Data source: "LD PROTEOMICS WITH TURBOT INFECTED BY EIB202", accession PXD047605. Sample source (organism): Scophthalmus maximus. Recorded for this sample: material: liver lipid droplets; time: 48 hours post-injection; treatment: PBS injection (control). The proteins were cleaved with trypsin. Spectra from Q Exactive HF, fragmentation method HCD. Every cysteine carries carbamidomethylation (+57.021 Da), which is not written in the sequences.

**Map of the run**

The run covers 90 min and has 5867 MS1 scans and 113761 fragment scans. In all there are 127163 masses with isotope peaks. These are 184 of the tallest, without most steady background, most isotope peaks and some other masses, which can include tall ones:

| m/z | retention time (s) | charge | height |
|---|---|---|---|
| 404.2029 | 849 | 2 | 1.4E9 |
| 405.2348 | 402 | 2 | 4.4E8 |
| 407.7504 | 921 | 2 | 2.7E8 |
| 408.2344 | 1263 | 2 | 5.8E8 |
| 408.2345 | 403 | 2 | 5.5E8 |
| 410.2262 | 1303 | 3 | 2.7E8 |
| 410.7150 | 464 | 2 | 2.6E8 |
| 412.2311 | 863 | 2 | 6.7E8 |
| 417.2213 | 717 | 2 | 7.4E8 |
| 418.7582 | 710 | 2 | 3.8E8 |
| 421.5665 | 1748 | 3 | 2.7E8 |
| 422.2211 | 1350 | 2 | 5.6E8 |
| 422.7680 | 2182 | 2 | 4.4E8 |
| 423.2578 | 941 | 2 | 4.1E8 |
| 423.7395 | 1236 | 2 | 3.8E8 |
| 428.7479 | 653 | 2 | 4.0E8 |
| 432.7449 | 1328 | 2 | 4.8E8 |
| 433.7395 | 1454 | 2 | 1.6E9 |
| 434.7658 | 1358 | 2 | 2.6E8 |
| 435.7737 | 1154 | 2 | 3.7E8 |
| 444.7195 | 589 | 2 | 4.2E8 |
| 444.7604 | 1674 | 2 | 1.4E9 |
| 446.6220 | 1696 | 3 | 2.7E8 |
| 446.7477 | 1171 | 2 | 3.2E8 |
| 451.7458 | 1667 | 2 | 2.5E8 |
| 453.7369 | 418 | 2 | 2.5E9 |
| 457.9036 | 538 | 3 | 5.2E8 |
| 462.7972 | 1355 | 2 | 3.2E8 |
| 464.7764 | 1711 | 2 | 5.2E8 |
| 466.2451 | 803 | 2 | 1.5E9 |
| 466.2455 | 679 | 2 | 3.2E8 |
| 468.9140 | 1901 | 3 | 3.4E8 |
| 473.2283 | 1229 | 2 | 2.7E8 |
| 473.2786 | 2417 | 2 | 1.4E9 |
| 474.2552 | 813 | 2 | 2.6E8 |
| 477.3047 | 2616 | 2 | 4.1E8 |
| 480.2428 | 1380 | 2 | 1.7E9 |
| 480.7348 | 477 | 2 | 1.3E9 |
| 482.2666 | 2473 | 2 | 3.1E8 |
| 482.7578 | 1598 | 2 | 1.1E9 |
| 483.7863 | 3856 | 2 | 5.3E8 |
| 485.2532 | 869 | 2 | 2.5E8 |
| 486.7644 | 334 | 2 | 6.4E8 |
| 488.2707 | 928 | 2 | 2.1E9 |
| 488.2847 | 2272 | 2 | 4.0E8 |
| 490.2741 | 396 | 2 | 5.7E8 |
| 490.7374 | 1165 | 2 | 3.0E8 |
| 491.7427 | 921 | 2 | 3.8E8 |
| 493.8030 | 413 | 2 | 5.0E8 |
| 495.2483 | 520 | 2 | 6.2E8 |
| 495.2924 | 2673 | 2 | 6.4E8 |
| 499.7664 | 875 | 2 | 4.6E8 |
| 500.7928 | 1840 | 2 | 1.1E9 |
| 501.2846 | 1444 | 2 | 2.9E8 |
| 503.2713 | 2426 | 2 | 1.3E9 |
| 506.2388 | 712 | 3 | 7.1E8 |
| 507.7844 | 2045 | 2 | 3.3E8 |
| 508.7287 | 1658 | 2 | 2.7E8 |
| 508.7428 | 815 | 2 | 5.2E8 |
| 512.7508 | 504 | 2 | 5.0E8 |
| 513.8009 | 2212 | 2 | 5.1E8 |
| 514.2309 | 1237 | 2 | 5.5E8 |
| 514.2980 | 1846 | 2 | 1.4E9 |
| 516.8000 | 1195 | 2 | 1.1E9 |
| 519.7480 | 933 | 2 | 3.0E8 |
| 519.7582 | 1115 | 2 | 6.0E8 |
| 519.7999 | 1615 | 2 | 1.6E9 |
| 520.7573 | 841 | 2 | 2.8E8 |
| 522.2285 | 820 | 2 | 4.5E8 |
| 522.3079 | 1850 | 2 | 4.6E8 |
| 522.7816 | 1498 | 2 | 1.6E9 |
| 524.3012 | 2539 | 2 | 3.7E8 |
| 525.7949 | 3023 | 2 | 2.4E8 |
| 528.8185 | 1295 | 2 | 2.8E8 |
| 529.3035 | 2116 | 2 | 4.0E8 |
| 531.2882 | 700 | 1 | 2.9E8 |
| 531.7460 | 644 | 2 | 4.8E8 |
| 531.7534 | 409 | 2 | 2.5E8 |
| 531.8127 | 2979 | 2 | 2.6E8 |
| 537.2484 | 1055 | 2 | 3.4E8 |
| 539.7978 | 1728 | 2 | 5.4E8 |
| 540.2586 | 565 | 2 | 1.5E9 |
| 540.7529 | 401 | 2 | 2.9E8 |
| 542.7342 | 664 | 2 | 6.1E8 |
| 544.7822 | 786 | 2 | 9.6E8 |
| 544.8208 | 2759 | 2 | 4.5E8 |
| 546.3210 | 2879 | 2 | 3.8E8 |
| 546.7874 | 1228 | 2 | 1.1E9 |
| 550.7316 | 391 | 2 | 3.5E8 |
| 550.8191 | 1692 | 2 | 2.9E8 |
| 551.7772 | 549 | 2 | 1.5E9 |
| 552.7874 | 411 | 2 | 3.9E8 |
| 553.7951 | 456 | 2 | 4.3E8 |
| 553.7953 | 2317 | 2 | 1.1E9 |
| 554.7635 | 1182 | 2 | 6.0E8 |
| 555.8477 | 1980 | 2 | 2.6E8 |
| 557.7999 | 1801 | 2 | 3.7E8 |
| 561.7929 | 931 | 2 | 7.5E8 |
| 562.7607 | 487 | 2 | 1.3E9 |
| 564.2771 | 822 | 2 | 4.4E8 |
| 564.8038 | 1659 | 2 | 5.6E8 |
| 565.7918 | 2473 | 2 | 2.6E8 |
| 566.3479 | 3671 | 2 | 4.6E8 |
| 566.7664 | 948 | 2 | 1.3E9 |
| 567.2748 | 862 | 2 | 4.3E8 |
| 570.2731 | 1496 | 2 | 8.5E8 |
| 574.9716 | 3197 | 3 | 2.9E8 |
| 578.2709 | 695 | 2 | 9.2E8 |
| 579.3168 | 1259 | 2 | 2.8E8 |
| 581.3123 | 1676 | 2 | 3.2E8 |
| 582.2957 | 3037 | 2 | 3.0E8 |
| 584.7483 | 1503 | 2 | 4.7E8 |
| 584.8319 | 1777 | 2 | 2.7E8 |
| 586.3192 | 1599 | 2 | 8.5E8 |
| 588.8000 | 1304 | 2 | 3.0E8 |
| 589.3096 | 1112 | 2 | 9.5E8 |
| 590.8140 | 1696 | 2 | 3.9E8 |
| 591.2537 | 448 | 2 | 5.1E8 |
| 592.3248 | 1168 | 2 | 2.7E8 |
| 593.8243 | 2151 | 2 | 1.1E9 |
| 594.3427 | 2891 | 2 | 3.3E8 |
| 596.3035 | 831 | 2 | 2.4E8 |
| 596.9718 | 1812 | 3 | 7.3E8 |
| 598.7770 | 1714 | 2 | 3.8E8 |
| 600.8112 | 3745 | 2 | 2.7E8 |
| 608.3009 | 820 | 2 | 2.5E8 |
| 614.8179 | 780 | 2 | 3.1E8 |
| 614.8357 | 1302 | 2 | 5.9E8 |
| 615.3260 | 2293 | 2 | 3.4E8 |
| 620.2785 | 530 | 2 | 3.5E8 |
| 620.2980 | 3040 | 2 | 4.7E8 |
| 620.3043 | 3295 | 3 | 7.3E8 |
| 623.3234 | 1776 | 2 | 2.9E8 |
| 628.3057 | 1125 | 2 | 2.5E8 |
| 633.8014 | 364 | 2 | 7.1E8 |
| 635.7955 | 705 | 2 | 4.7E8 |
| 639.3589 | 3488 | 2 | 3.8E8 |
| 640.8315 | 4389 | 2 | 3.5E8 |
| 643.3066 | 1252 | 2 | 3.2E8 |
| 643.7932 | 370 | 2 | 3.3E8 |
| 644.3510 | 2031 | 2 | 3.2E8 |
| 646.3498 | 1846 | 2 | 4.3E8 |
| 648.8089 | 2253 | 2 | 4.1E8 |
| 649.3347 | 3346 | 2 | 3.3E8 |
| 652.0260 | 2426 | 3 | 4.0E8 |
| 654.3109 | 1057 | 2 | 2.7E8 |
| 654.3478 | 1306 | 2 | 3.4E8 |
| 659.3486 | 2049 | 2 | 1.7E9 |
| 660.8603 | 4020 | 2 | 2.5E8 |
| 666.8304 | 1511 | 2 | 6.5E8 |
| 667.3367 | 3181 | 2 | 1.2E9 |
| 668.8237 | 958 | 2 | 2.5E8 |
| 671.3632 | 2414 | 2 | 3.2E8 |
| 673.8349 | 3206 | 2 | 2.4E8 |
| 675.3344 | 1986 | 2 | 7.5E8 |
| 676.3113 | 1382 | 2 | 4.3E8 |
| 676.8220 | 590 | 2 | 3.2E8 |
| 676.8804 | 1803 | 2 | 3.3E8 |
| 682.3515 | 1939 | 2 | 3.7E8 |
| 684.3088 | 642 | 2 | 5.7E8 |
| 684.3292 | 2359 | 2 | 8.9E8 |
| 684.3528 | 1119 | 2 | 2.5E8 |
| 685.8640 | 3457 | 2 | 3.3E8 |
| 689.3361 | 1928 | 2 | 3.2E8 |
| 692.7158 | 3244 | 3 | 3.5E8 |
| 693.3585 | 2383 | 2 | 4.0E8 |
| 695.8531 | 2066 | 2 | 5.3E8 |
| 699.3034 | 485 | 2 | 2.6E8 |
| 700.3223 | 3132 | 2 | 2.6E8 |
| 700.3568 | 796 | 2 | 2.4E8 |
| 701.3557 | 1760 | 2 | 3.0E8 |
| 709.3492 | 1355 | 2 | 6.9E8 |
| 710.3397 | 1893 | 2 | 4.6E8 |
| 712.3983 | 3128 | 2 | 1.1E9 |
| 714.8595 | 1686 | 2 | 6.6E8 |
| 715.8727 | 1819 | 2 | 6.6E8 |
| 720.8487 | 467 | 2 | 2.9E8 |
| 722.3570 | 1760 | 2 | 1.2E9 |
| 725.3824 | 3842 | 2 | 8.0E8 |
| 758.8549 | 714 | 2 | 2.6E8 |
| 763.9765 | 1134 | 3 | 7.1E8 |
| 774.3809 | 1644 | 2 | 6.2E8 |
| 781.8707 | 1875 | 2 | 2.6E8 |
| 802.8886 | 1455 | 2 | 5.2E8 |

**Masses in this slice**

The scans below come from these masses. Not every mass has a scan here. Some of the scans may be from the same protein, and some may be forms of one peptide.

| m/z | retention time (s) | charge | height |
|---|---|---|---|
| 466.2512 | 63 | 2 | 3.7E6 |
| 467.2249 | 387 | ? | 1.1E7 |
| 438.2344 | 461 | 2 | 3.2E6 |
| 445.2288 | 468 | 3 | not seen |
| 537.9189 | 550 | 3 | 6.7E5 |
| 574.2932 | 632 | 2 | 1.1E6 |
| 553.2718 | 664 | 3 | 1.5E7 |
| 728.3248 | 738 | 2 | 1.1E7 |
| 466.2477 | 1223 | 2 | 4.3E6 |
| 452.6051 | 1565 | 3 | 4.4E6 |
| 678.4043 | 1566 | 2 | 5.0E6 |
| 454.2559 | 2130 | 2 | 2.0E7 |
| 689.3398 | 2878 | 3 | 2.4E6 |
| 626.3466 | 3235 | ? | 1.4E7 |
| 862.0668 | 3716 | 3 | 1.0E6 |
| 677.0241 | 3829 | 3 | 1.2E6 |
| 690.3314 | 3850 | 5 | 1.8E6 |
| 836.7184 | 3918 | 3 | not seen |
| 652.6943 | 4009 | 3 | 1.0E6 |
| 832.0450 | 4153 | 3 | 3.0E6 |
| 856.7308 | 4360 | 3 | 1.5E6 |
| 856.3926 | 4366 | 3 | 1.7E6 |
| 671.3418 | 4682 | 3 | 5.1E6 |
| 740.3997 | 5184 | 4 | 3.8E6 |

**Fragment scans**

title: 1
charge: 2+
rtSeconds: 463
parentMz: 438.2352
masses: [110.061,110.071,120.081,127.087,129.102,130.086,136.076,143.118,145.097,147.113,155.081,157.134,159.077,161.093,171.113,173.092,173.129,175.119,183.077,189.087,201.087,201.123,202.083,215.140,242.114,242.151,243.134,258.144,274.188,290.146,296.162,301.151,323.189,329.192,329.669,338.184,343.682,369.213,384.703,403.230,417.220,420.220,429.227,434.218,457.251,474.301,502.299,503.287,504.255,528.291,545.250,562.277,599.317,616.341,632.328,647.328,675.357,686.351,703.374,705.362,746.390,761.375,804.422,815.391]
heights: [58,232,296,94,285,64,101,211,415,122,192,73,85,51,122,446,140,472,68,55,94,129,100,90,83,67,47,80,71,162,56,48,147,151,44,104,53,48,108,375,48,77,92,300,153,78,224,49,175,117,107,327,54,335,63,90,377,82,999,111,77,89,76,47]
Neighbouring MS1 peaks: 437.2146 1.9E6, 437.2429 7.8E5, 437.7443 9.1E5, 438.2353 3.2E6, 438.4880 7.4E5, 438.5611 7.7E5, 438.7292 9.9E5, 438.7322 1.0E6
Rank 1: ATSNVLDR
Confidence in the match: 99%
Interpreted peaks: 703.374 -> y6, 175.119 -> y1, 173.092 -> b2, 145.097 -> a2, 403.230 -> y3, 616.341 -> y5, 502.299 -> y4, 155.081 -> b2-H2O, 290.146 -> y2, 202.083 -> internal-SN, 429.227 -> precursor-H2O^2, 242.114 -> b3-H2O, 686.351 -> y6-NH3, 804.422 -> y7, 189.087 -> internal-TS, 599.317 -> y5-NH3, 161.093 -> internal-TS-CO, 301.151 -> internal-SNV

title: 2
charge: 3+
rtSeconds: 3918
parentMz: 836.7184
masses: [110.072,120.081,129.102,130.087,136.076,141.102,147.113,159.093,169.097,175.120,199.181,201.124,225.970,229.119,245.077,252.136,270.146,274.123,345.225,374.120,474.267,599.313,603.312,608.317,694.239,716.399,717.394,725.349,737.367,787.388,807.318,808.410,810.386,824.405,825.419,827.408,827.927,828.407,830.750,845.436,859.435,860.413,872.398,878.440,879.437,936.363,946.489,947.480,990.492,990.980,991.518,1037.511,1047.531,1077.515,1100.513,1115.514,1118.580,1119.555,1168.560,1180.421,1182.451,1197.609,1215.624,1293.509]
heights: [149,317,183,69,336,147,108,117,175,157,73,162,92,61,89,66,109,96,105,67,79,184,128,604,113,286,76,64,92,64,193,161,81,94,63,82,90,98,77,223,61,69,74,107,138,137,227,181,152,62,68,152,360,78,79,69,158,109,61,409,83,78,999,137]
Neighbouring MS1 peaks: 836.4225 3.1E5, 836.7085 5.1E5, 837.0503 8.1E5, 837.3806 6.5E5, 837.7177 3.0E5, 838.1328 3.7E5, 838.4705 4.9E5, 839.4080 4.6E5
Rank 1: WM(ox)EACLEEDLPATTELEEGLR
Confidence in the match: 99%
Interpreted peaks: 1215.624 -> y11, 608.317 -> y11^2, 1180.421 -> b9, 1047.531 -> y9, 716.399 -> y6, 946.489 -> y8, 845.436 -> y7, 807.318 -> b6, 599.313 -> y11-H2O^2, 169.097 -> internal-PA, 201.124 -> internal-DL-CO, 1118.580 -> y10, 175.120 -> y1, 141.102 -> internal-PA-CO, 1293.509 -> b10, 936.363 -> b7, 603.312 -> y5, 159.093 -> W immonium, 694.239 -> b5, 270.146 -> internal-PAT, 345.225 -> y3, 828.407 -> y7-NH3, 274.123 -> internal-CL, 245.077 -> internal-ED, 474.267 -> y4, 1197.609 -> y11-H2O, 374.120 -> internal-EED, 252.136 -> internal-PAT-H2O, 229.119 -> internal-DL

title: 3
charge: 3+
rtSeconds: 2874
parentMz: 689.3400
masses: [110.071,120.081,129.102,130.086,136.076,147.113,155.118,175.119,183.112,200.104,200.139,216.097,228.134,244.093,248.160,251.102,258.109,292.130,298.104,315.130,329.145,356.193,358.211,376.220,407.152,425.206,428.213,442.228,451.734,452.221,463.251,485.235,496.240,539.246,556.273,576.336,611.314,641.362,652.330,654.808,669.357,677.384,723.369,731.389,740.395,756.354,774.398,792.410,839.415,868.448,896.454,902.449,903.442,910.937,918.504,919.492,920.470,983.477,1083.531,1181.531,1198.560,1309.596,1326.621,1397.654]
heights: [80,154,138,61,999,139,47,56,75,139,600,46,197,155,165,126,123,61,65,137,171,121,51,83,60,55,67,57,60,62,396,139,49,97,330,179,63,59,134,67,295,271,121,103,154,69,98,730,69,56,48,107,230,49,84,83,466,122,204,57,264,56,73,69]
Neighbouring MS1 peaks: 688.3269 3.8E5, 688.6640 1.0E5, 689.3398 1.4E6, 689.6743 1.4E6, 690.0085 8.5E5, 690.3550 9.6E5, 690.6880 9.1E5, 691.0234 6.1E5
Rank 1: NIQEALAQDYQDTLSQTK
Confidence in the match: 99%
Interpreted peaks: 136.076 -> Y immonium, 792.410 -> y7, 200.139 -> a2, 920.470 -> y8, 463.251 -> y4, 556.273 -> b5, 669.357 -> b6, 677.384 -> y6, 1198.560 -> y10, 903.442 -> y8-NH3, 1083.531 -> y9, 228.134 -> b2, 576.336 -> y5, 329.145 -> internal-QEA, 248.160 -> y2, 244.093 -> internal-QD, 740.395 -> b7, 485.235 -> b4, 200.104 -> internal-AQ, 147.113 -> y1, 129.102 -> y1-H2O, 315.130 -> internal-AQD, 652.330 -> b6-NH3, 258.109 -> internal-QE, 983.477 -> b9, 356.193 -> b3, 723.369 -> b7-NH3, 774.398 -> y7-H2O, 539.246 -> b5-NH3, 376.220 -> y3, 1326.621 -> y11, 1397.654 -> y12, 428.213 -> internal-LAQD, 654.808 -> y11-H2O^2, 452.221 -> y8-NH3^2, 130.086 -> y1-NH3, 292.130 -> internal-YQ, 451.734 -> y8-H2O^2, 641.362 -> a6, 1181.531 -> y10-NH3, 442.228 -> internal-IQEA, 1309.596 -> y11-NH3, 868.448 -> b8, 358.211 -> y3-H2O, 910.937 -> y16-H2O^2, 216.097 -> internal-SQ

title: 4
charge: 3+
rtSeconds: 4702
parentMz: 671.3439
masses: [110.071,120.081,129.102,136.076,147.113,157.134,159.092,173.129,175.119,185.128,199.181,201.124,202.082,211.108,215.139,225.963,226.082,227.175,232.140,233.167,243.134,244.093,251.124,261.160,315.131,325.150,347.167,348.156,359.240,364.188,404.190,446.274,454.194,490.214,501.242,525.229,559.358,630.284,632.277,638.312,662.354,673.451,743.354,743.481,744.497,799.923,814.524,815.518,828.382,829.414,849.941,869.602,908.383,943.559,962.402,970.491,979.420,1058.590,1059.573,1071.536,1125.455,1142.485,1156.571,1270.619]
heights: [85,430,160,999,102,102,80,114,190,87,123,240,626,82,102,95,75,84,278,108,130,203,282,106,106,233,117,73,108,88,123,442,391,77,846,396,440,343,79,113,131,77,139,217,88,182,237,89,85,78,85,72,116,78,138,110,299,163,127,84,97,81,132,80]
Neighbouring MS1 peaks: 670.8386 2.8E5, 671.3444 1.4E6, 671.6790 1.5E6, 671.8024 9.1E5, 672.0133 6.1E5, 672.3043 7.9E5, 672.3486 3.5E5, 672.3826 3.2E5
Rank 1: (pyro)-QVNEALSTQDEAALLSALR
Confidence in the match: 90%
Interpreted peaks: 446.274 -> y4, 559.358 -> y5, 525.229 -> b5, 454.194 -> b4, 814.524 -> y8, 325.150 -> b3, 743.481 -> y7, 175.119 -> y1, 1058.590 -> y10, 638.312 -> b6, 359.240 -> y3, 315.131 -> internal-NEA, 211.108 -> b2, 943.559 -> y9

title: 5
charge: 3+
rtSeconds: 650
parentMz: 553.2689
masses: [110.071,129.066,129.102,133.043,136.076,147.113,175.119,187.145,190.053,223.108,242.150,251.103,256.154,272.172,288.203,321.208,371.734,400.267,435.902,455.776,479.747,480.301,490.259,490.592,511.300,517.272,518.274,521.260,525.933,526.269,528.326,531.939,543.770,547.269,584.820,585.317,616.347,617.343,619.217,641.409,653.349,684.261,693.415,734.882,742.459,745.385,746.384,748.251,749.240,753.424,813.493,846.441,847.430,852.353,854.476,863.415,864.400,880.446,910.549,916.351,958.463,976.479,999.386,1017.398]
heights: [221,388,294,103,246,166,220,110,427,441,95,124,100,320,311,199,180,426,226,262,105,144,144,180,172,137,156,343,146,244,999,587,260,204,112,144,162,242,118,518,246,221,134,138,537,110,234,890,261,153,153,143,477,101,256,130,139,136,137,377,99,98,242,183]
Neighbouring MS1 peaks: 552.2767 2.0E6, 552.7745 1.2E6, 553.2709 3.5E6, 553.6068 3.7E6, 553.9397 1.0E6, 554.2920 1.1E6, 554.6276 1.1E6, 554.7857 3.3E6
Rank 1: (ac)-M(ox)YHEEPATLQKPR
Confidence in the match: 90%
Interpreted peaks: 528.326 -> y4, 531.939 -> precursor-CH4SO^3, 742.459 -> y6, 641.409 -> y5, 190.053 -> b1, 400.267 -> y3, 916.351 -> b7, 272.172 -> y2, 455.776 -> y8^2, 653.349 -> y11^2, 136.076 -> Y immonium, 999.386 -> b8-H2O, 435.902 -> y11^3, 684.261 -> b5-CH4SO, 110.071 -> H immonium, 175.119 -> y1, 547.269 -> precursor-H2O^3, 321.208 -> y5^2, 1017.398 -> b8, 371.734 -> y6^2, 490.592 -> y12^3 M+1, 511.300 -> y4-NH3, 813.493 -> y7, 585.317 -> y10^2 M+1, 490.259 -> y12^3, 734.882 -> y12^2, 910.549 -> y8, 619.217 -> b4, 584.820 -> y10^2, 852.353 -> b7-CH4SO, 256.154 -> y4-NH3^2, 242.150 -> internal-LQ

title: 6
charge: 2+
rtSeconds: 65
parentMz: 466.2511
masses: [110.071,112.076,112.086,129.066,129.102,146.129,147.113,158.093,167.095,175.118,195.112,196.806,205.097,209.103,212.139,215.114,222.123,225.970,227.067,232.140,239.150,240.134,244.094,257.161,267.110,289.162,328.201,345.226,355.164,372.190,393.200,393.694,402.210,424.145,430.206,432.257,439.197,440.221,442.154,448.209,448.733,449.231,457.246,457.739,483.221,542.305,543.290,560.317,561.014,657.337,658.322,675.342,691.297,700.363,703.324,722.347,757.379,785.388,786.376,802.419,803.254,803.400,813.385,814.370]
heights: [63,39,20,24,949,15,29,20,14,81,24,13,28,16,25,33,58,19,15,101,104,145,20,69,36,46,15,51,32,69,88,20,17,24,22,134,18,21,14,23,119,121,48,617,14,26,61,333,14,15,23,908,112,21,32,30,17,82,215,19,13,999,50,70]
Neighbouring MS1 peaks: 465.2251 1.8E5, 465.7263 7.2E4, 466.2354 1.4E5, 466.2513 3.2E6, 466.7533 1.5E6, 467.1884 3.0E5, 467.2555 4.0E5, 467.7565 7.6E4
Rank 1: KQDQSLGR
Confidence in the match: 99%
Interpreted peaks: 803.400 -> y7, 675.342 -> y6, 457.739 -> precursor-NH3^2, 560.317 -> y5, 786.376 -> y7-NH3, 240.134 -> b2-NH3, 432.257 -> y4, 239.150 -> b2-H2O, 232.140 -> y2, 393.200 -> y7-H2O^2, 785.388 -> y7-H2O, 175.118 -> y1, 372.190 -> b3, 257.161 -> b2, 543.290 -> y5-NH3, 345.226 -> y3, 457.246 -> precursor-H2O^2, 215.114 -> y2-NH3, 355.164 -> b3-NH3, 542.305 -> y5-H2O, 658.322 -> y6-NH3, 700.363 -> b6, 158.093 -> y1-NH3, 112.086 -> R-NH3 immonium, 244.094 -> internal-QD, 393.694 -> y7-NH3^2, 402.210 -> y7^2, 757.379 -> b7, 657.337 -> y6-H2O, 328.201 -> y3-NH3, 483.221 -> b4-NH3

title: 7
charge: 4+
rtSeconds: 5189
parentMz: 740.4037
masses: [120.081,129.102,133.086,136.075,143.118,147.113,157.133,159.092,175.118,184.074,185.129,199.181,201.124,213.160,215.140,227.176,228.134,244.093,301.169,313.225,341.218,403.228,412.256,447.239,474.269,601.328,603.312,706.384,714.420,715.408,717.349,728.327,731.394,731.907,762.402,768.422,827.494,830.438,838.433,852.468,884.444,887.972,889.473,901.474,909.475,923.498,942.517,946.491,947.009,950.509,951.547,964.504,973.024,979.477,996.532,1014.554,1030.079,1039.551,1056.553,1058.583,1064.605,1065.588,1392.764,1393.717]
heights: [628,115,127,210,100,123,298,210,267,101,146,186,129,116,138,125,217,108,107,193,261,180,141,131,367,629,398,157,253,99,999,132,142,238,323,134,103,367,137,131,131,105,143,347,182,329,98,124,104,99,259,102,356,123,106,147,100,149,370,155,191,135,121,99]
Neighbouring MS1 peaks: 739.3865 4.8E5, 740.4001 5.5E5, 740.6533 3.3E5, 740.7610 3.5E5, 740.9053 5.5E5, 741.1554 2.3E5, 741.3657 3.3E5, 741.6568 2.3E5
Rank 1: IGGILANELSVDEAALHAAVIAINEAVER
Confidence in the match: 99%
Interpreted peaks: 717.349 -> y6, 603.312 -> y5, 1056.553 -> b22-NH3^2, 830.438 -> y7, 474.269 -> y4, 973.024 -> b20^2, 901.474 -> y8, 923.498 -> b19^2, 157.133 -> internal-LA-CO, 175.118 -> y1, 341.218 -> b4, 228.134 -> b3, 313.225 -> a4, 199.181 -> internal-IL-CO, 403.228 -> y3, 1039.551 -> y20^2, 1014.554 -> y9, 185.129 -> internal-LA, 412.256 -> internal-ILAN, 768.422 -> b8, 884.444 -> y8-NH3, 201.124 -> internal-LS, 227.176 -> internal-IL, 946.491 -> y18^2, 1392.764 -> y13, 213.160 -> internal-VI, 244.093 -> internal-NE, 996.532 -> y9-H2O, 887.972 -> b18^2, 964.504 -> b20-NH3^2, 143.118 -> a2

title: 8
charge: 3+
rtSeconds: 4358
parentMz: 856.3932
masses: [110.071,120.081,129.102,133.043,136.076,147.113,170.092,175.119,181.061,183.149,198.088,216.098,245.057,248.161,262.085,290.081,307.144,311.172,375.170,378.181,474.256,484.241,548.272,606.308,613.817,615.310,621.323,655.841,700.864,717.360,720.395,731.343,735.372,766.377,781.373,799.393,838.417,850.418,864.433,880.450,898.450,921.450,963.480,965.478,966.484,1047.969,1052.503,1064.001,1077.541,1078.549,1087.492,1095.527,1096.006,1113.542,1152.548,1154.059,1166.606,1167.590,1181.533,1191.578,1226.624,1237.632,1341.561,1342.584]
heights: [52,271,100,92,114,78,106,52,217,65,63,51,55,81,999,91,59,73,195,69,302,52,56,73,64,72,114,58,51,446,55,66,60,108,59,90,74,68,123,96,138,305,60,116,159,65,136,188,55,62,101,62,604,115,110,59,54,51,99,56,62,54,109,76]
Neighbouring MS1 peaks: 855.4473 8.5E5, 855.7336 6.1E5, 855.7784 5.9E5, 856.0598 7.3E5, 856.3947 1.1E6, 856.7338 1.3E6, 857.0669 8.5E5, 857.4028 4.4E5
Rank 1: APVLDDSTVSQLCEMGFPLEACK
Confidence in the match: 90%
Interpreted peaks: 717.360 -> y6, 921.450 -> y8, 120.081 -> F immonium, 898.450 -> b9, 864.433 -> y7, 1113.542 -> b11, 1341.561 -> y11, 129.102 -> y1-H2O, 1181.533 -> y10, 880.450 -> b9-H2O, 133.043 -> C(cam) immonium, 147.113 -> y1, 378.181 -> y3, 1095.527 -> b11-H2O, 1226.624 -> b12, 781.373 -> b8-H2O, 307.144 -> y2

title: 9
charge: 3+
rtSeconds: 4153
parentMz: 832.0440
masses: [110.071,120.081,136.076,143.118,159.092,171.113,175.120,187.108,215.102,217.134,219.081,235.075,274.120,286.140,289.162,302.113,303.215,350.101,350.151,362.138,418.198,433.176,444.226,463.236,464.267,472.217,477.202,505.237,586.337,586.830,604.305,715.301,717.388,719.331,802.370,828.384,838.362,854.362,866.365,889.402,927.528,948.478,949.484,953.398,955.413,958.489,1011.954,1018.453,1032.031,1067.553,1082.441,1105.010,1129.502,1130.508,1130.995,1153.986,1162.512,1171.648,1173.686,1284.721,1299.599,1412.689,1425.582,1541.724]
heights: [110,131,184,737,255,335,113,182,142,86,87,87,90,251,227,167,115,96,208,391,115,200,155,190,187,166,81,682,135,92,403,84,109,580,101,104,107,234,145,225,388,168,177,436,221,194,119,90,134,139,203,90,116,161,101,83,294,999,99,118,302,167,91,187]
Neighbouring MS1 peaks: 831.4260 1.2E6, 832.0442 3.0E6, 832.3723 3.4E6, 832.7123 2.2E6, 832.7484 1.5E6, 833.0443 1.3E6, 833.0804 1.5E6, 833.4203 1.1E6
Rank 1: AVDWIFSHLDDLESM(ox)DVSEGGR
Confidence in the match: 99%
Interpreted peaks: 143.118 -> a2, 505.237 -> y5, 719.331 -> y7, 953.398 -> y9, 604.305 -> y6, 171.113 -> b2, 1299.599 -> b11, 1162.512 -> y20^2, 159.092 -> W immonium, 286.140 -> b3, 289.162 -> y3, 889.402 -> y9-CH4SO, 955.413 -> y17^2, 1082.441 -> y10, 1541.724 -> b13, 187.108 -> internal-VS, 302.113 -> internal-DW, 1412.689 -> b12, 472.217 -> b4, 1130.508 -> y20-CH4SO^2, 444.226 -> a4, 866.365 -> y8, 120.081 -> F immonium, 1011.954 -> y18^2, 418.198 -> y4, 175.120 -> y1, 110.071 -> H immonium, 838.362 -> y15^2, 802.370 -> y8-CH4SO, 350.101 -> internal-SM(ox)D, 1425.582 -> y13, 274.120 -> internal-DW-CO, 235.075 -> internal-SM(ox), 1153.986 -> y20-NH3^2, 477.202 -> y9^2
Likely also present: DVM(ox)AFNSEAGTALPFPIIADDKR/3 at m/z 832.09, with 215.102 -> b2, 303.215 -> y2, 362.138 -> b3, 433.176 -> b4, 717.388 -> y6, 927.528 -> y8, 1171.648 -> y10, 1284.721 -> y11

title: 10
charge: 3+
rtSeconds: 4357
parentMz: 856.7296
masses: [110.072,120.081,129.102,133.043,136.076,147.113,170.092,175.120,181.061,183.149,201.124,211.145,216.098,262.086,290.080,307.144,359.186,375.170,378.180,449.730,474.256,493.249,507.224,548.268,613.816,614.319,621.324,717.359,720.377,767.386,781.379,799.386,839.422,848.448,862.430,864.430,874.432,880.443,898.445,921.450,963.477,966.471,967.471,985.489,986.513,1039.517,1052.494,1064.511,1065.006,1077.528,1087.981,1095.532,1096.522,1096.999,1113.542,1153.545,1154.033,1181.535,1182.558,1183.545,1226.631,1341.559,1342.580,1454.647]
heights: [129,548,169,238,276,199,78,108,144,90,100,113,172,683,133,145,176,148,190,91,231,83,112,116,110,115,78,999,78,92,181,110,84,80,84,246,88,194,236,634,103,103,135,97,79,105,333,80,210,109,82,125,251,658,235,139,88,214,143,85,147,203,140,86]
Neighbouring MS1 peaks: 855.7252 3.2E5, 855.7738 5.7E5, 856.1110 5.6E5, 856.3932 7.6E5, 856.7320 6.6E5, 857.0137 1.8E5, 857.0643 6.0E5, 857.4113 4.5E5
Rank 1: APVLDDSTVSQLCEMGFPLEACK as its M+1 isotope
Confidence in the match: 99%
Interpreted peaks: 717.359 -> y6, 262.086 -> internal-CE-CO, 921.450 -> y8, 120.081 -> F immonium, 1052.494 -> y9, 1096.522 -> b11-NH3, 864.430 -> y7, 133.043 -> C(cam) immonium, 898.445 -> b9, 1113.542 -> b11, 1181.535 -> y10, 1341.559 -> y11, 147.113 -> y1, 880.443 -> b9-H2O, 378.180 -> y3, 781.379 -> b8-H2O, 359.186 -> y6^2, 216.098 -> internal-SQ, 129.102 -> y1-H2O, 1226.631 -> b12, 307.144 -> y2, 967.471 -> b10-H2O, 290.080 -> internal-CE, 1095.532 -> b11-H2O, 211.145 -> internal-PL, 507.224 -> y4, 799.386 -> b8, 201.124 -> internal-TV, 985.489 -> b10, 183.149 -> internal-PL-CO, 1454.647 -> y12

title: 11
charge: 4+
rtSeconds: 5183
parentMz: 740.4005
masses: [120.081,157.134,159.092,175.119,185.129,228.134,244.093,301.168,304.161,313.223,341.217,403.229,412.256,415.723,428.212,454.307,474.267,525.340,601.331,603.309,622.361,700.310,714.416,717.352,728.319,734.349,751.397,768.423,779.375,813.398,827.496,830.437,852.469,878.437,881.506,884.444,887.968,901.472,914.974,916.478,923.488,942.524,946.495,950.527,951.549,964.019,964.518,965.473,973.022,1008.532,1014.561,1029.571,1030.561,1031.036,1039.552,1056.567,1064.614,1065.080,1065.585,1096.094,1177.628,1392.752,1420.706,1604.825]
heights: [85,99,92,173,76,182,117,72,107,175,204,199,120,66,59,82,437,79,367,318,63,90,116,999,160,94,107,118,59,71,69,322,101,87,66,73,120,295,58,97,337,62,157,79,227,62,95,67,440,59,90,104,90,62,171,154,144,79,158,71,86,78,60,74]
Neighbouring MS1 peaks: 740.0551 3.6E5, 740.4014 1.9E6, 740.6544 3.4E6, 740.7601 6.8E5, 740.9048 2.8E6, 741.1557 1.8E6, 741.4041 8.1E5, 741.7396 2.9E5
The same precursor as scan 7 and at about the same time. The peaks in common include scan 7's y5, y6, y7, y8, y9, y13, y18^2 and y20^2.
Rank 1: IGGILANELSVDEAALHAAVIAINEAVER
Confidence in the match: 99%
Interpreted peaks: 717.352 -> y6, 973.022 -> b20^2, 474.267 -> y4, 923.488 -> b19^2, 830.437 -> y7, 603.309 -> y5, 901.472 -> y8, 341.217 -> b4, 403.229 -> y3, 228.134 -> b3, 313.223 -> a4, 175.119 -> y1, 1039.552 -> y20^2, 1065.585 -> b22^2 M+1, 946.495 -> y18^2, 1056.567 -> b22-NH3^2, 887.968 -> b18^2, 412.256 -> internal-ILAN, 768.423 -> b8, 244.093 -> internal-NE, 304.161 -> y2, 751.397 -> b8-NH3, 1029.571 -> b21^2, 157.134 -> internal-LA-CO, 964.518 -> b20-NH3^2, 1014.561 -> y9, 454.307 -> b5, 950.527 -> b10-H2O, 1065.080 -> b22^2, 525.340 -> b6, 1392.752 -> y13, 185.129 -> internal-LA, 884.444 -> y8-NH3, 1096.094 -> y21^2, 881.506 -> b9, 415.723 -> y7^2, 622.361 -> b7-NH3, 1031.036 -> y20-NH3^2, 964.019 -> b20-H2O^2, 428.212 -> internal-LANE, 914.974 -> b19-NH3^2

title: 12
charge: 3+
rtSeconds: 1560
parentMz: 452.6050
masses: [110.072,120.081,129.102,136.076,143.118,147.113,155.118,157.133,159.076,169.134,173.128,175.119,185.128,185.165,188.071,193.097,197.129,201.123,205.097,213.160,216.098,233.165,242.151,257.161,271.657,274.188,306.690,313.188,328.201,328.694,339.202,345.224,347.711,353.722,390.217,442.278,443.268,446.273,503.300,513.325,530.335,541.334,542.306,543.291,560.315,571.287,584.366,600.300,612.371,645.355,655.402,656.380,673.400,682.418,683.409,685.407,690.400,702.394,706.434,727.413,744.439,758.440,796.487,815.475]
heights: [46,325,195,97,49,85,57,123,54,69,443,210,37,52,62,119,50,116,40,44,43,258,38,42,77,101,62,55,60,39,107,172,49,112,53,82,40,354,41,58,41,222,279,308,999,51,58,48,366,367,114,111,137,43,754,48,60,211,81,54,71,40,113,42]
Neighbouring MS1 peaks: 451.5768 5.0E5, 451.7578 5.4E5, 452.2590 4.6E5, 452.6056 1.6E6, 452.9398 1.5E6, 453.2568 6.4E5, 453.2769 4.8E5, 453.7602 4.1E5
Rank 1: KLEAVAAINTAVR
Confidence in the match: 99%
Interpreted peaks: 560.315 -> y5, 683.409 -> b7, 612.371 -> b6, 446.273 -> y4, 543.291 -> y5-NH3, 542.306 -> y5-H2O, 541.334 -> b5, 175.119 -> y1, 345.224 -> y3, 673.400 -> y6, 157.133 -> internal-AI-CO, 796.487 -> b8, 656.380 -> y6-NH3, 274.188 -> y2, 271.657 -> y5-H2O^2, 744.439 -> y7, 306.690 -> b6^2, 328.201 -> y3-NH3, 313.188 -> internal-AVAA, 727.413 -> y7-NH3, 216.098 -> internal-NT, 257.161 -> y2-NH3, 815.475 -> y8, 328.694 -> y6-NH3^2, 242.151 -> internal-AVA, 185.128 -> internal-AI

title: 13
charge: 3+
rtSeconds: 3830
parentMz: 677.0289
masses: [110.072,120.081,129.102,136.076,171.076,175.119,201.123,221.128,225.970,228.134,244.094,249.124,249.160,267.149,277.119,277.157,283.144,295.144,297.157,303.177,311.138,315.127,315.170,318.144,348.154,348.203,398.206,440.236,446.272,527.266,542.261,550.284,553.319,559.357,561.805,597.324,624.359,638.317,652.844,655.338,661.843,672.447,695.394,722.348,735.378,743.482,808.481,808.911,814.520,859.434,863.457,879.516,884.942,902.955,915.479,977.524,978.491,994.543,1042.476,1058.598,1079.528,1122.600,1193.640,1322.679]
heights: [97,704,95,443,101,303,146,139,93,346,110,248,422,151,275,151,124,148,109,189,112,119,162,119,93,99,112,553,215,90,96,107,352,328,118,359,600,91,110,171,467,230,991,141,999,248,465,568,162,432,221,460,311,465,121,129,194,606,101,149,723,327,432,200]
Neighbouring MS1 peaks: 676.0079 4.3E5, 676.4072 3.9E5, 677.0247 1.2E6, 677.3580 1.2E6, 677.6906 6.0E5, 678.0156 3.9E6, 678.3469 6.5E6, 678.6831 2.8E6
Relative to scan 4, the neutral mass is about 17.06 Da heavier. Recurring here: that scan's y1, y4, y5, y7, y8 and y10.
Rank 1: QVNEALSTQDEAALLSALR
Confidence in the match: 90%
Interpreted peaks: 228.134 -> b2, 559.357 -> y5, 175.119 -> y1, 743.482 -> y7, 672.447 -> y6, 446.272 -> y4, 655.338 -> b6, 814.520 -> y8, 1058.598 -> y10, 542.261 -> b5, 638.317 -> b6-NH3
Likely also present: GGLSTFFEAQDALAAIHQR/3 at m/z 678.01, with 303.177 -> y2, 440.236 -> y3, 553.319 -> y4, 624.359 -> y5, 695.394 -> y6, 808.481 -> y7, 879.516 -> y8, 994.543 -> y9, 1122.600 -> y10, 1193.640 -> y11, 1322.679 -> y12

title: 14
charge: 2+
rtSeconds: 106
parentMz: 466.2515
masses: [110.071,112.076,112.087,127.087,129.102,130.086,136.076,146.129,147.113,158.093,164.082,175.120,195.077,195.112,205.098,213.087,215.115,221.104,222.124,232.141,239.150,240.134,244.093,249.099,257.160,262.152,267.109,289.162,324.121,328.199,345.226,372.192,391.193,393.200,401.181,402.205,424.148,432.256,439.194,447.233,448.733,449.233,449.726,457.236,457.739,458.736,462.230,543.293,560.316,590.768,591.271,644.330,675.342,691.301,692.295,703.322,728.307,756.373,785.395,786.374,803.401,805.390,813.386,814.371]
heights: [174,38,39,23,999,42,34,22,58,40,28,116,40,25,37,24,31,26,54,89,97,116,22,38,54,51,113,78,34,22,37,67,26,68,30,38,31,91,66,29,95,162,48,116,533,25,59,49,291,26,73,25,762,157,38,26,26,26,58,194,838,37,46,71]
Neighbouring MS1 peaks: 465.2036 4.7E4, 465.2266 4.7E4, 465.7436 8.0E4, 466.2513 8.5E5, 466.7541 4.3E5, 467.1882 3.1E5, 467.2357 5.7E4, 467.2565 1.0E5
Same precursor as scan 6. The peaks in common include scan 6's y1, y2, y3, y4, y5, y6, y7 and y7^2.
Rank 1: KQDQSLGR
Confidence in the match: 99%
Interpreted peaks: 803.401 -> y7, 675.342 -> y6, 457.739 -> precursor-NH3^2, 560.316 -> y5, 786.374 -> y7-NH3, 175.120 -> y1, 240.134 -> b2-NH3, 239.150 -> b2-H2O, 432.256 -> y4, 232.141 -> y2, 393.200 -> y7-H2O^2, 372.192 -> b3, 785.395 -> y7-H2O, 257.160 -> b2, 543.293 -> y5-NH3, 158.093 -> y1-NH3, 112.087 -> R-NH3 immonium, 402.205 -> y7^2, 345.226 -> y3, 215.115 -> y2-NH3, 244.093 -> internal-QD, 328.199 -> y3-NH3

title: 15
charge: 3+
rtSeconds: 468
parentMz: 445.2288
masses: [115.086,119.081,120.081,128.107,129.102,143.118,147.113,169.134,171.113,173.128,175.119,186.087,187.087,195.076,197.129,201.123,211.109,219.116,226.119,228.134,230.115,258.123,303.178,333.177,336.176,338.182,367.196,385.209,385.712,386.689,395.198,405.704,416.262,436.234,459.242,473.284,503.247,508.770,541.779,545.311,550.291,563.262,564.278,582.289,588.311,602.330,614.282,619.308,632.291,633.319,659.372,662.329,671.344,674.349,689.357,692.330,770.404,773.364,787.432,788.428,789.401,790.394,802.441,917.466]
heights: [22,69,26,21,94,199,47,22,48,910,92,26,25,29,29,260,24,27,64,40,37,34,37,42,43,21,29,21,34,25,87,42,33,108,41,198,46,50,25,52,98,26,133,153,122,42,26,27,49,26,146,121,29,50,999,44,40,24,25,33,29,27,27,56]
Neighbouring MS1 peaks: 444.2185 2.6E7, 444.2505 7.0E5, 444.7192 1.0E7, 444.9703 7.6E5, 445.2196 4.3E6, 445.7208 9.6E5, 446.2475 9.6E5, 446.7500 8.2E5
Rank 1: AVM(ox)VDKEEIQR
Confidence in the match: 99%
Interpreted peaks: 143.118 -> a2, 582.289 -> y9^2, 550.291 -> y9-CH4SO^2, 175.119 -> y1, 395.198 -> b7^2, 917.466 -> y7, 545.311 -> y4, 674.349 -> y5, 508.770 -> y8^2, 171.113 -> b2, 459.242 -> y7^2, 303.178 -> y2, 416.262 -> y3, 802.441 -> y6
Likely also present: TVTDGLQR/2 at m/z 445.24, with 201.123 -> b2, 473.284 -> y4, 588.311 -> y5, 689.357 -> y6, 788.428 -> y7

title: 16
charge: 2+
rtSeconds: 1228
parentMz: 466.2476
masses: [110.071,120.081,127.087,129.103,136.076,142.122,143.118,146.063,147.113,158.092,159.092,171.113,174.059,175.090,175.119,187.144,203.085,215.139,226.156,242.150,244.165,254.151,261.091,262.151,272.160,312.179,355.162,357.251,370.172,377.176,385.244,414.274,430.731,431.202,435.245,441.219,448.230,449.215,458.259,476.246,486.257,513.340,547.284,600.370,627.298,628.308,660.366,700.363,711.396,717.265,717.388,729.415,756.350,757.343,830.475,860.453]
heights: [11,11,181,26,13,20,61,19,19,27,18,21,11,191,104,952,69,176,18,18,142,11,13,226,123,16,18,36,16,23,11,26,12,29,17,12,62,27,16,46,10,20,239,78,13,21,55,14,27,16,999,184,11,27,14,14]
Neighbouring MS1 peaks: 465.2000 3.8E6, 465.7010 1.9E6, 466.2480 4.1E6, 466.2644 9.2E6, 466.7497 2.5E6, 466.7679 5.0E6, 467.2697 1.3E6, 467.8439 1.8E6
Rank 1: AMESVGLPK
Confidence in the match: 99%
Interpreted peaks: 175.090 -> a2, 729.415 -> y7, 244.165 -> y2, 600.370 -> y6, 203.085 -> b2, 357.251 -> y3, 129.103 -> y1-H2O, 414.274 -> y4, 513.340 -> y5, 147.113 -> y1, 226.156 -> y2-H2O, 860.453 -> y8, 430.731 -> y8^2
Likely also present: TIGIAVDSR/2 at m/z 466.26, with 175.119 -> y1, 215.139 -> b2, 262.151 -> y2, 272.160 -> b3, 377.176 -> y3, 385.244 -> b4, 476.246 -> y4, 547.284 -> y5, 660.366 -> y6, 717.388 -> y7, 830.475 -> y8

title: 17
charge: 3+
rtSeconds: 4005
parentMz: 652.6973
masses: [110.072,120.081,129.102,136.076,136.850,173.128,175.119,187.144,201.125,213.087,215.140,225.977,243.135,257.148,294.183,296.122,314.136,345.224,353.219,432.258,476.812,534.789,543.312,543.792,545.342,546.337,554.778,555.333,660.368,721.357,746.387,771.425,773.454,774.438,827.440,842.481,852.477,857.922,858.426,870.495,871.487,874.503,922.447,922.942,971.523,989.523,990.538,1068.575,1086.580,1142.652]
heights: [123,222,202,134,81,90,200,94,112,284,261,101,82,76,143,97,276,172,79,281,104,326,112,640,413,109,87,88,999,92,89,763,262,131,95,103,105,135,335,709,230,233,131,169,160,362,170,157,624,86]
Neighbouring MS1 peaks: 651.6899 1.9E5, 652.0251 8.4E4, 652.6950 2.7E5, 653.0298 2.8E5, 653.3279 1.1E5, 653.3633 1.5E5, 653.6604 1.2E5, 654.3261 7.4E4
Rank 1: KLDVSIDVPDTLDLSGLR
Confidence in the match: 90%
Interpreted peaks: 660.368 -> y6, 771.425 -> b7, 870.495 -> b8, 543.792 -> y10^2, 1086.580 -> y10, 545.342 -> y5, 989.523 -> y9, 534.789 -> y10-H2O^2, 213.087 -> internal-PD, 432.258 -> y4, 314.136 -> internal-PDT, 773.454 -> y7, 215.140 -> internal-TL, 874.503 -> y8, 175.119 -> y1, 345.224 -> y3, 971.523 -> y9-H2O, 1068.575 -> y10-H2O, 201.125 -> internal-SI, 543.312 -> b5, 852.477 -> b8-H2O, 296.122 -> internal-PDT-H2O, 187.144 -> internal-TL-CO, 173.128 -> internal-SI-CO

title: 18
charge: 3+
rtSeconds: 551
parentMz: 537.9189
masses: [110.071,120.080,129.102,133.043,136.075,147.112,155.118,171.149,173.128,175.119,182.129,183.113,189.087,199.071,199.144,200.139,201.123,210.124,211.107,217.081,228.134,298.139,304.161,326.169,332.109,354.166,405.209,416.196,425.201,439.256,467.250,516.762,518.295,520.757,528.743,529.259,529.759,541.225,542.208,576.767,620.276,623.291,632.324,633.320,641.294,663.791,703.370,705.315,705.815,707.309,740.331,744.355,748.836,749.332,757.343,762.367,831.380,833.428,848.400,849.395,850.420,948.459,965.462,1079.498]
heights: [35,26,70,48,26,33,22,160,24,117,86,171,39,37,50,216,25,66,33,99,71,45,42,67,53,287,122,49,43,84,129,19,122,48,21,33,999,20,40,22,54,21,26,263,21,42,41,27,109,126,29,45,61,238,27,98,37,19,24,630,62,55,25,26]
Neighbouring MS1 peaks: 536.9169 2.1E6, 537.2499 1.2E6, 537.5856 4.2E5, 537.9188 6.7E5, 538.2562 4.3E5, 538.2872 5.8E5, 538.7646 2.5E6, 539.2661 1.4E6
Rank 1: VVSSCNDFAEAEKR
Confidence in the match: 90%
Interpreted peaks: 171.149 -> a2, 707.309 -> y12^2, 175.119 -> y1, 948.459 -> y8-NH3, 620.276 -> y10^2, 199.144 -> b2, 133.043 -> C(cam) immonium, 663.791 -> y11^2, 703.370 -> y6, 632.324 -> y5, 120.080 -> F immonium, 1079.498 -> y9, 965.462 -> y8, 833.428 -> y7-NH3
Likely also present: QVSEDLTER/2 at m/z 538.76, with 228.134 -> b2, 304.161 -> y2, 405.209 -> y3, 518.295 -> y4, 633.320 -> y5, 762.367 -> y6, 849.395 -> y7

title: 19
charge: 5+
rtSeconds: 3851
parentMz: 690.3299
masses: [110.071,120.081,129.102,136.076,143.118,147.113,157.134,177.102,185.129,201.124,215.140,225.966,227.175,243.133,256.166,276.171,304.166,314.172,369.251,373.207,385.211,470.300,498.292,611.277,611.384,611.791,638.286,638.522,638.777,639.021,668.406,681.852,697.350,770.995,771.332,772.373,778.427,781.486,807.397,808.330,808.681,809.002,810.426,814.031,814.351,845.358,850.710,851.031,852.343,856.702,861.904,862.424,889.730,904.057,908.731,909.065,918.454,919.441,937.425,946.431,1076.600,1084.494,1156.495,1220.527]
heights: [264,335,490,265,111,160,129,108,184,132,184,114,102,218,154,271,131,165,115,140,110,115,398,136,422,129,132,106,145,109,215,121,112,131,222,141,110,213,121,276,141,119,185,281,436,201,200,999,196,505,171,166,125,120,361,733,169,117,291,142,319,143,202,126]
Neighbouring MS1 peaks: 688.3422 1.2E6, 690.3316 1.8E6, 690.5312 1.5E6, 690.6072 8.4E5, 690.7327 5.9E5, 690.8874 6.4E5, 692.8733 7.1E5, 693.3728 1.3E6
Rank 1: LEALALLGVQESNCHWYLEHFTTYCQHK
Confidence in the match: 90%
Interpreted peaks: 909.065 -> y21^3 M+1, 856.702 -> y19^3, 129.102 -> y1-H2O, 611.384 -> b6, 498.292 -> b5, 908.731 -> y21^3, 120.081 -> F immonium, 937.425 -> y7, 136.076 -> Y immonium, 110.071 -> H immonium, 771.332 -> y17^3 M+1, 243.133 -> b2, 781.486 -> b8, 215.140 -> a2, 314.172 -> b3, 147.113 -> y1, 256.166 -> internal-ALA, 1084.494 -> y8, 946.431 -> y22^3, 611.277 -> y9^2, 770.995 -> y17^3, 1220.527 -> y18^2, 889.730 -> y20^3, 369.251 -> internal-ALAL, 470.300 -> a5, 385.211 -> internal-EALA

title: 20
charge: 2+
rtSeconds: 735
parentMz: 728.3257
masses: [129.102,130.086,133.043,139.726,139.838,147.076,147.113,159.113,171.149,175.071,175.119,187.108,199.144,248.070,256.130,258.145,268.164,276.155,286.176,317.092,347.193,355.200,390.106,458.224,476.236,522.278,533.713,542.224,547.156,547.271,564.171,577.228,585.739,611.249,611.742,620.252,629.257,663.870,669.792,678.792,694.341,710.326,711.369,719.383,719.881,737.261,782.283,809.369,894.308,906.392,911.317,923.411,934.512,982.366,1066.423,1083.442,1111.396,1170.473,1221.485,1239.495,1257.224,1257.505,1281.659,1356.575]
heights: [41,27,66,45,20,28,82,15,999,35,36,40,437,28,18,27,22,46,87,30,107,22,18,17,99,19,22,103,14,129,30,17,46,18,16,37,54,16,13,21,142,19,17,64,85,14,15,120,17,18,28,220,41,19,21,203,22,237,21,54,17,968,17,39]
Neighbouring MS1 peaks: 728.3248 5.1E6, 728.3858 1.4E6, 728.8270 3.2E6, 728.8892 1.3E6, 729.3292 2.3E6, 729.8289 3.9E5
Against scan 18, the neutral mass is about 156.10 Da lighter. Recurring here: scan 18's b2. Shifted by that mass, divided by the ion's charge: scan 18's y5 to 476.236 (y4 here), y6 to 547.271 (y5 here), y8 to 809.369 (y7 here), y9 to 923.411 (y8 here), y10^2 to 542.224 (y9^2 here).
Rank 1: VVSSCNDFAEAEK
Confidence in the match: 99%
Interpreted peaks: 171.149 -> a2, 1257.505 -> y11, 199.144 -> b2, 1170.473 -> y10, 923.411 -> y8, 1083.442 -> y9, 694.341 -> y6, 547.271 -> y5, 809.369 -> y7, 347.193 -> y3, 542.224 -> y9^2, 476.236 -> y4, 286.176 -> b3, 147.113 -> y1, 133.043 -> C(cam) immonium, 629.257 -> y11^2, 1239.495 -> y11-H2O, 585.739 -> y10^2, 276.155 -> y2, 129.102 -> y1-H2O, 187.108 -> internal-VS, 1356.575 -> y12, 620.252 -> y11-H2O^2, 175.071 -> internal-SS, 147.076 -> internal-SS-CO, 248.070 -> internal-SC, 258.145 -> y2-H2O, 130.086 -> y1-NH3, 355.200 -> b4-H2O, 268.164 -> b3-H2O, 533.713 -> y9-NH3^2, 1066.423 -> y9-NH3, 678.792 -> y12^2, 390.106 -> internal-CND, 906.392 -> y8-NH3, 458.224 -> y4-H2O, 577.228 -> y10-NH3^2, 159.113 -> internal-VS-CO, 669.792 -> y12-H2O^2

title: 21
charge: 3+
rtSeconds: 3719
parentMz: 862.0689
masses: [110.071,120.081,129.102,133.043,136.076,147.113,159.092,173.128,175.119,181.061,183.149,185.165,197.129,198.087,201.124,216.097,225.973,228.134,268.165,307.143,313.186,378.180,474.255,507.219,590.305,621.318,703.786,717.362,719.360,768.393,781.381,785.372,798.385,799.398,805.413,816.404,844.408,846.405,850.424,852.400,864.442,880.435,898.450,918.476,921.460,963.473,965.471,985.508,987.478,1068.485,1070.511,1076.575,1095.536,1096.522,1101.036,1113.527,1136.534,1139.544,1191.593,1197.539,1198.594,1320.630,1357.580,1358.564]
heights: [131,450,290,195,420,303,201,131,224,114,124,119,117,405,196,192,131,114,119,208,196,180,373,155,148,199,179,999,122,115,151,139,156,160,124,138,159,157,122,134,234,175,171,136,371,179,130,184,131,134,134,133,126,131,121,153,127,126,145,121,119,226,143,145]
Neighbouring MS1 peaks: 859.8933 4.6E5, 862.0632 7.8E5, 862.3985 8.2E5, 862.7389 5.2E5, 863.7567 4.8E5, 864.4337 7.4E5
Rank 1: APVLDDSTVSQLCEM(ox)GFPLEACK as its M+1 isotope
Confidence in the match: 99%
Interpreted peaks: 717.362 -> y6, 120.081 -> F immonium, 921.460 -> y8, 147.113 -> y1, 129.102 -> y1-H2O, 864.442 -> y7, 307.143 -> y2, 133.043 -> C(cam) immonium, 378.180 -> y3, 880.435 -> b9-H2O, 898.450 -> b9, 799.398 -> b8, 846.405 -> y7-H2O, 507.219 -> y4, 1113.527 -> b11, 781.381 -> b8-H2O, 1357.580 -> y11, 1068.485 -> y9, 1096.522 -> b11-NH3, 1095.536 -> b11-H2O, 1197.539 -> y10, 268.165 -> b3

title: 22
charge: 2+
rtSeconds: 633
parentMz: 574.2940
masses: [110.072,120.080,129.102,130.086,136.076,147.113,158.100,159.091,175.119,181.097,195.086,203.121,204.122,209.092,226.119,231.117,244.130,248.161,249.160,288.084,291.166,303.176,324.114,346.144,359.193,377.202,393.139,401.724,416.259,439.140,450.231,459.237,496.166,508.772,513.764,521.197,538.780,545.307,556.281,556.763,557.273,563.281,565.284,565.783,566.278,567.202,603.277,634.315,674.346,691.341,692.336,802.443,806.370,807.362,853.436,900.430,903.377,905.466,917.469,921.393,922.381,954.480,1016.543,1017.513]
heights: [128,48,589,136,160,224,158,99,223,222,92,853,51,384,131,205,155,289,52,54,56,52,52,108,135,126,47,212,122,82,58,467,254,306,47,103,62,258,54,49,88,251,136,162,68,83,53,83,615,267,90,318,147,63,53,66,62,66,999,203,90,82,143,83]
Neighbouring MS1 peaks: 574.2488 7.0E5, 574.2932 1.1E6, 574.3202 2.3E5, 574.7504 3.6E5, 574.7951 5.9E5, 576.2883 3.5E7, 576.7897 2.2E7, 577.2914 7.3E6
Compared with scan 15, this peptide measures about 186.09 Da lighter. The peaks in common include that scan's y2, y3, y4, y5, y6, y7, y7^2 and y8^2.
Rank 1: MVDKEEIQR
Confidence in the match: 99%
Interpreted peaks: 917.469 -> y7, 203.121 -> a2, 674.346 -> y5, 459.237 -> y7^2, 802.443 -> y6, 508.772 -> y8^2, 545.307 -> y4, 175.119 -> y1, 401.724 -> y6^2, 231.117 -> b2, 565.783 -> precursor-NH3^2, 244.130 -> internal-DK, 1016.543 -> y8, 565.284 -> precursor-H2O^2, 416.259 -> y3, 346.144 -> b3, 900.430 -> y7-NH3, 450.231 -> y7-H2O^2, 603.277 -> b5, 303.176 -> y2, 204.122 -> a2 M+1

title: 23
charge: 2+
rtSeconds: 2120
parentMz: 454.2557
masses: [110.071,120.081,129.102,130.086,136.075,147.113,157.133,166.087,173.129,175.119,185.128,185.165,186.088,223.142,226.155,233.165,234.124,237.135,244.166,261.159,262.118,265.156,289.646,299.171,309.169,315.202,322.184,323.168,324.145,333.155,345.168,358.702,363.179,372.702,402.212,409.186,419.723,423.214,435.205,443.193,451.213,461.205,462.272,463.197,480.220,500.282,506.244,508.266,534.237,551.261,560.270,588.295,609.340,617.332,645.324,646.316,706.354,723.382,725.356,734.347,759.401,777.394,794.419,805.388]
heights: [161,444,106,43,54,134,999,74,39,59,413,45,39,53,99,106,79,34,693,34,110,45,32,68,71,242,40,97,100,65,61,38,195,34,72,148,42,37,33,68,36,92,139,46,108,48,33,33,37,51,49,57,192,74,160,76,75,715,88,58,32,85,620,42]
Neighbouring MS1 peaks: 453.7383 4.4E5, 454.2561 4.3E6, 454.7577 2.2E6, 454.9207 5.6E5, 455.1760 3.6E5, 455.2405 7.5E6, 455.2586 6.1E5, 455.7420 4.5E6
Rank 1: LANFFAPK
Confidence in the match: 99%
Interpreted peaks: 157.133 -> a2, 723.382 -> y6, 244.166 -> y2, 794.419 -> y7, 120.081 -> F immonium, 185.128 -> b2, 315.202 -> y3, 609.340 -> y5, 409.186 -> internal-NFF, 462.272 -> y4, 147.113 -> y1, 262.118 -> internal-NF, 129.102 -> y1-H2O, 226.155 -> y2-H2O, 777.394 -> y7-NH3, 234.124 -> internal-NF-CO, 706.354 -> y6-NH3, 299.171 -> b3, 333.155 -> internal-ANF, 130.086 -> y1-NH3, 186.088 -> internal-AN

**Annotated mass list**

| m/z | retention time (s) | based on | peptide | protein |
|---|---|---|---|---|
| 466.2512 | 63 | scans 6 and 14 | KQDQSLGR | Proteinase-activated receptor 1 (A0A2U9BTT9) |
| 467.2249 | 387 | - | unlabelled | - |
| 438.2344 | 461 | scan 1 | ATSNVLDR | usp5 |
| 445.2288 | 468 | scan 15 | AVM(ox)VDKEEIQR | Proteinase-activated receptor 1 (A0A2U9BTT9) |
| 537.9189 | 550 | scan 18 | VVSSCNDFAEAEKR | Proteinase-activated receptor 1 (A0A2U9BTT9) |
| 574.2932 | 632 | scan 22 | MVDKEEIQR | Proteinase-activated receptor 1 (A0A2U9BTT9) |
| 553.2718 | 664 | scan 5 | (ac)-M(ox)YHEEPATLQKPR | Proteinase-activated receptor 1 (A0A2U9BTT9) |
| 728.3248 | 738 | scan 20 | VVSSCNDFAEAEK | Proteinase-activated receptor 1 (A0A2U9BTT9) |
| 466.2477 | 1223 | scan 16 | AMESVGLPK | Proteinase-activated receptor 1 (A0A2U9BTT9) |
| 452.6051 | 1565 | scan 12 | KLEAVAAINTAVR | Proteinase-activated receptor 1 (A0A2U9BTT9) |
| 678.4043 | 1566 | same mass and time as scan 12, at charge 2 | KLEAVAAINTAVR | Proteinase-activated receptor 1 (A0A2U9BTT9) |
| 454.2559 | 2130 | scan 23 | LANFFAPK | Proteinase-activated receptor 1 (A0A2U9BTT9) |
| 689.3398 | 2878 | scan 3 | NIQEALAQDYQDTLSQTK | Proteinase-activated receptor 1 (A0A2U9BTT9) |
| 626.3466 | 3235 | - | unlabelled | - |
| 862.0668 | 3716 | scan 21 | APVLDDSTVSQLCEM(ox)GFPLEACK as its M+1 isotope | usp5 |
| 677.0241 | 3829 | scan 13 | QVNEALSTQDEAALLSALR | Proteinase-activated receptor 1 (A0A2U9BTT9) |
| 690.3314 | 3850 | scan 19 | LEALALLGVQESNCHWYLEHFTTYCQHK | Proteinase-activated receptor 1 (A0A2U9BTT9) |
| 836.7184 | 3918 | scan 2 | WM(ox)EACLEEDLPATTELEEGLR | Proteinase-activated receptor 1 (A0A2U9BTT9) |
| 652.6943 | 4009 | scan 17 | KLDVSIDVPDTLDLSGLR | usp5 |
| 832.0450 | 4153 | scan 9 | AVDWIFSHLDDLESM(ox)DVSEGGR | usp5 |
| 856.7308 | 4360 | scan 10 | APVLDDSTVSQLCEMGFPLEACK as its M+1 isotope | usp5 |
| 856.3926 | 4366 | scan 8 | APVLDDSTVSQLCEMGFPLEACK | usp5 |
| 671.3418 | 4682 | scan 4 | (pyro)-QVNEALSTQDEAALLSALR | Proteinase-activated receptor 1 (A0A2U9BTT9) |
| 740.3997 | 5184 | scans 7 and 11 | IGGILANELSVDEAALHAAVIAINEAVER | Proteinase-activated receptor 1 (A0A2U9BTT9) |

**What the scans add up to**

- Scans 1, 8, 9, 10, 17 and 21: 4 peptides of Ubiquitin carboxyl-terminal hydrolase (usp5, A0A8D3BVW5). These scans cover residues 578-595, 623-645 and 717-746 of its 799 residues.
- Scans 2, 3, 4, 5, 6, 7, 11, 12, 13, 14, 15, 16, 18, 19, 20, 22 and 23: 14 peptides of Proteinase-activated receptor 1 (SMAX5B_011039, A0A2U9BTT9). These scans cover residues 1-13, 50-70, 78-85, 119-127, 199-227, 246-263, 266-273, 309-355 and 362-399 of its 2052 residues.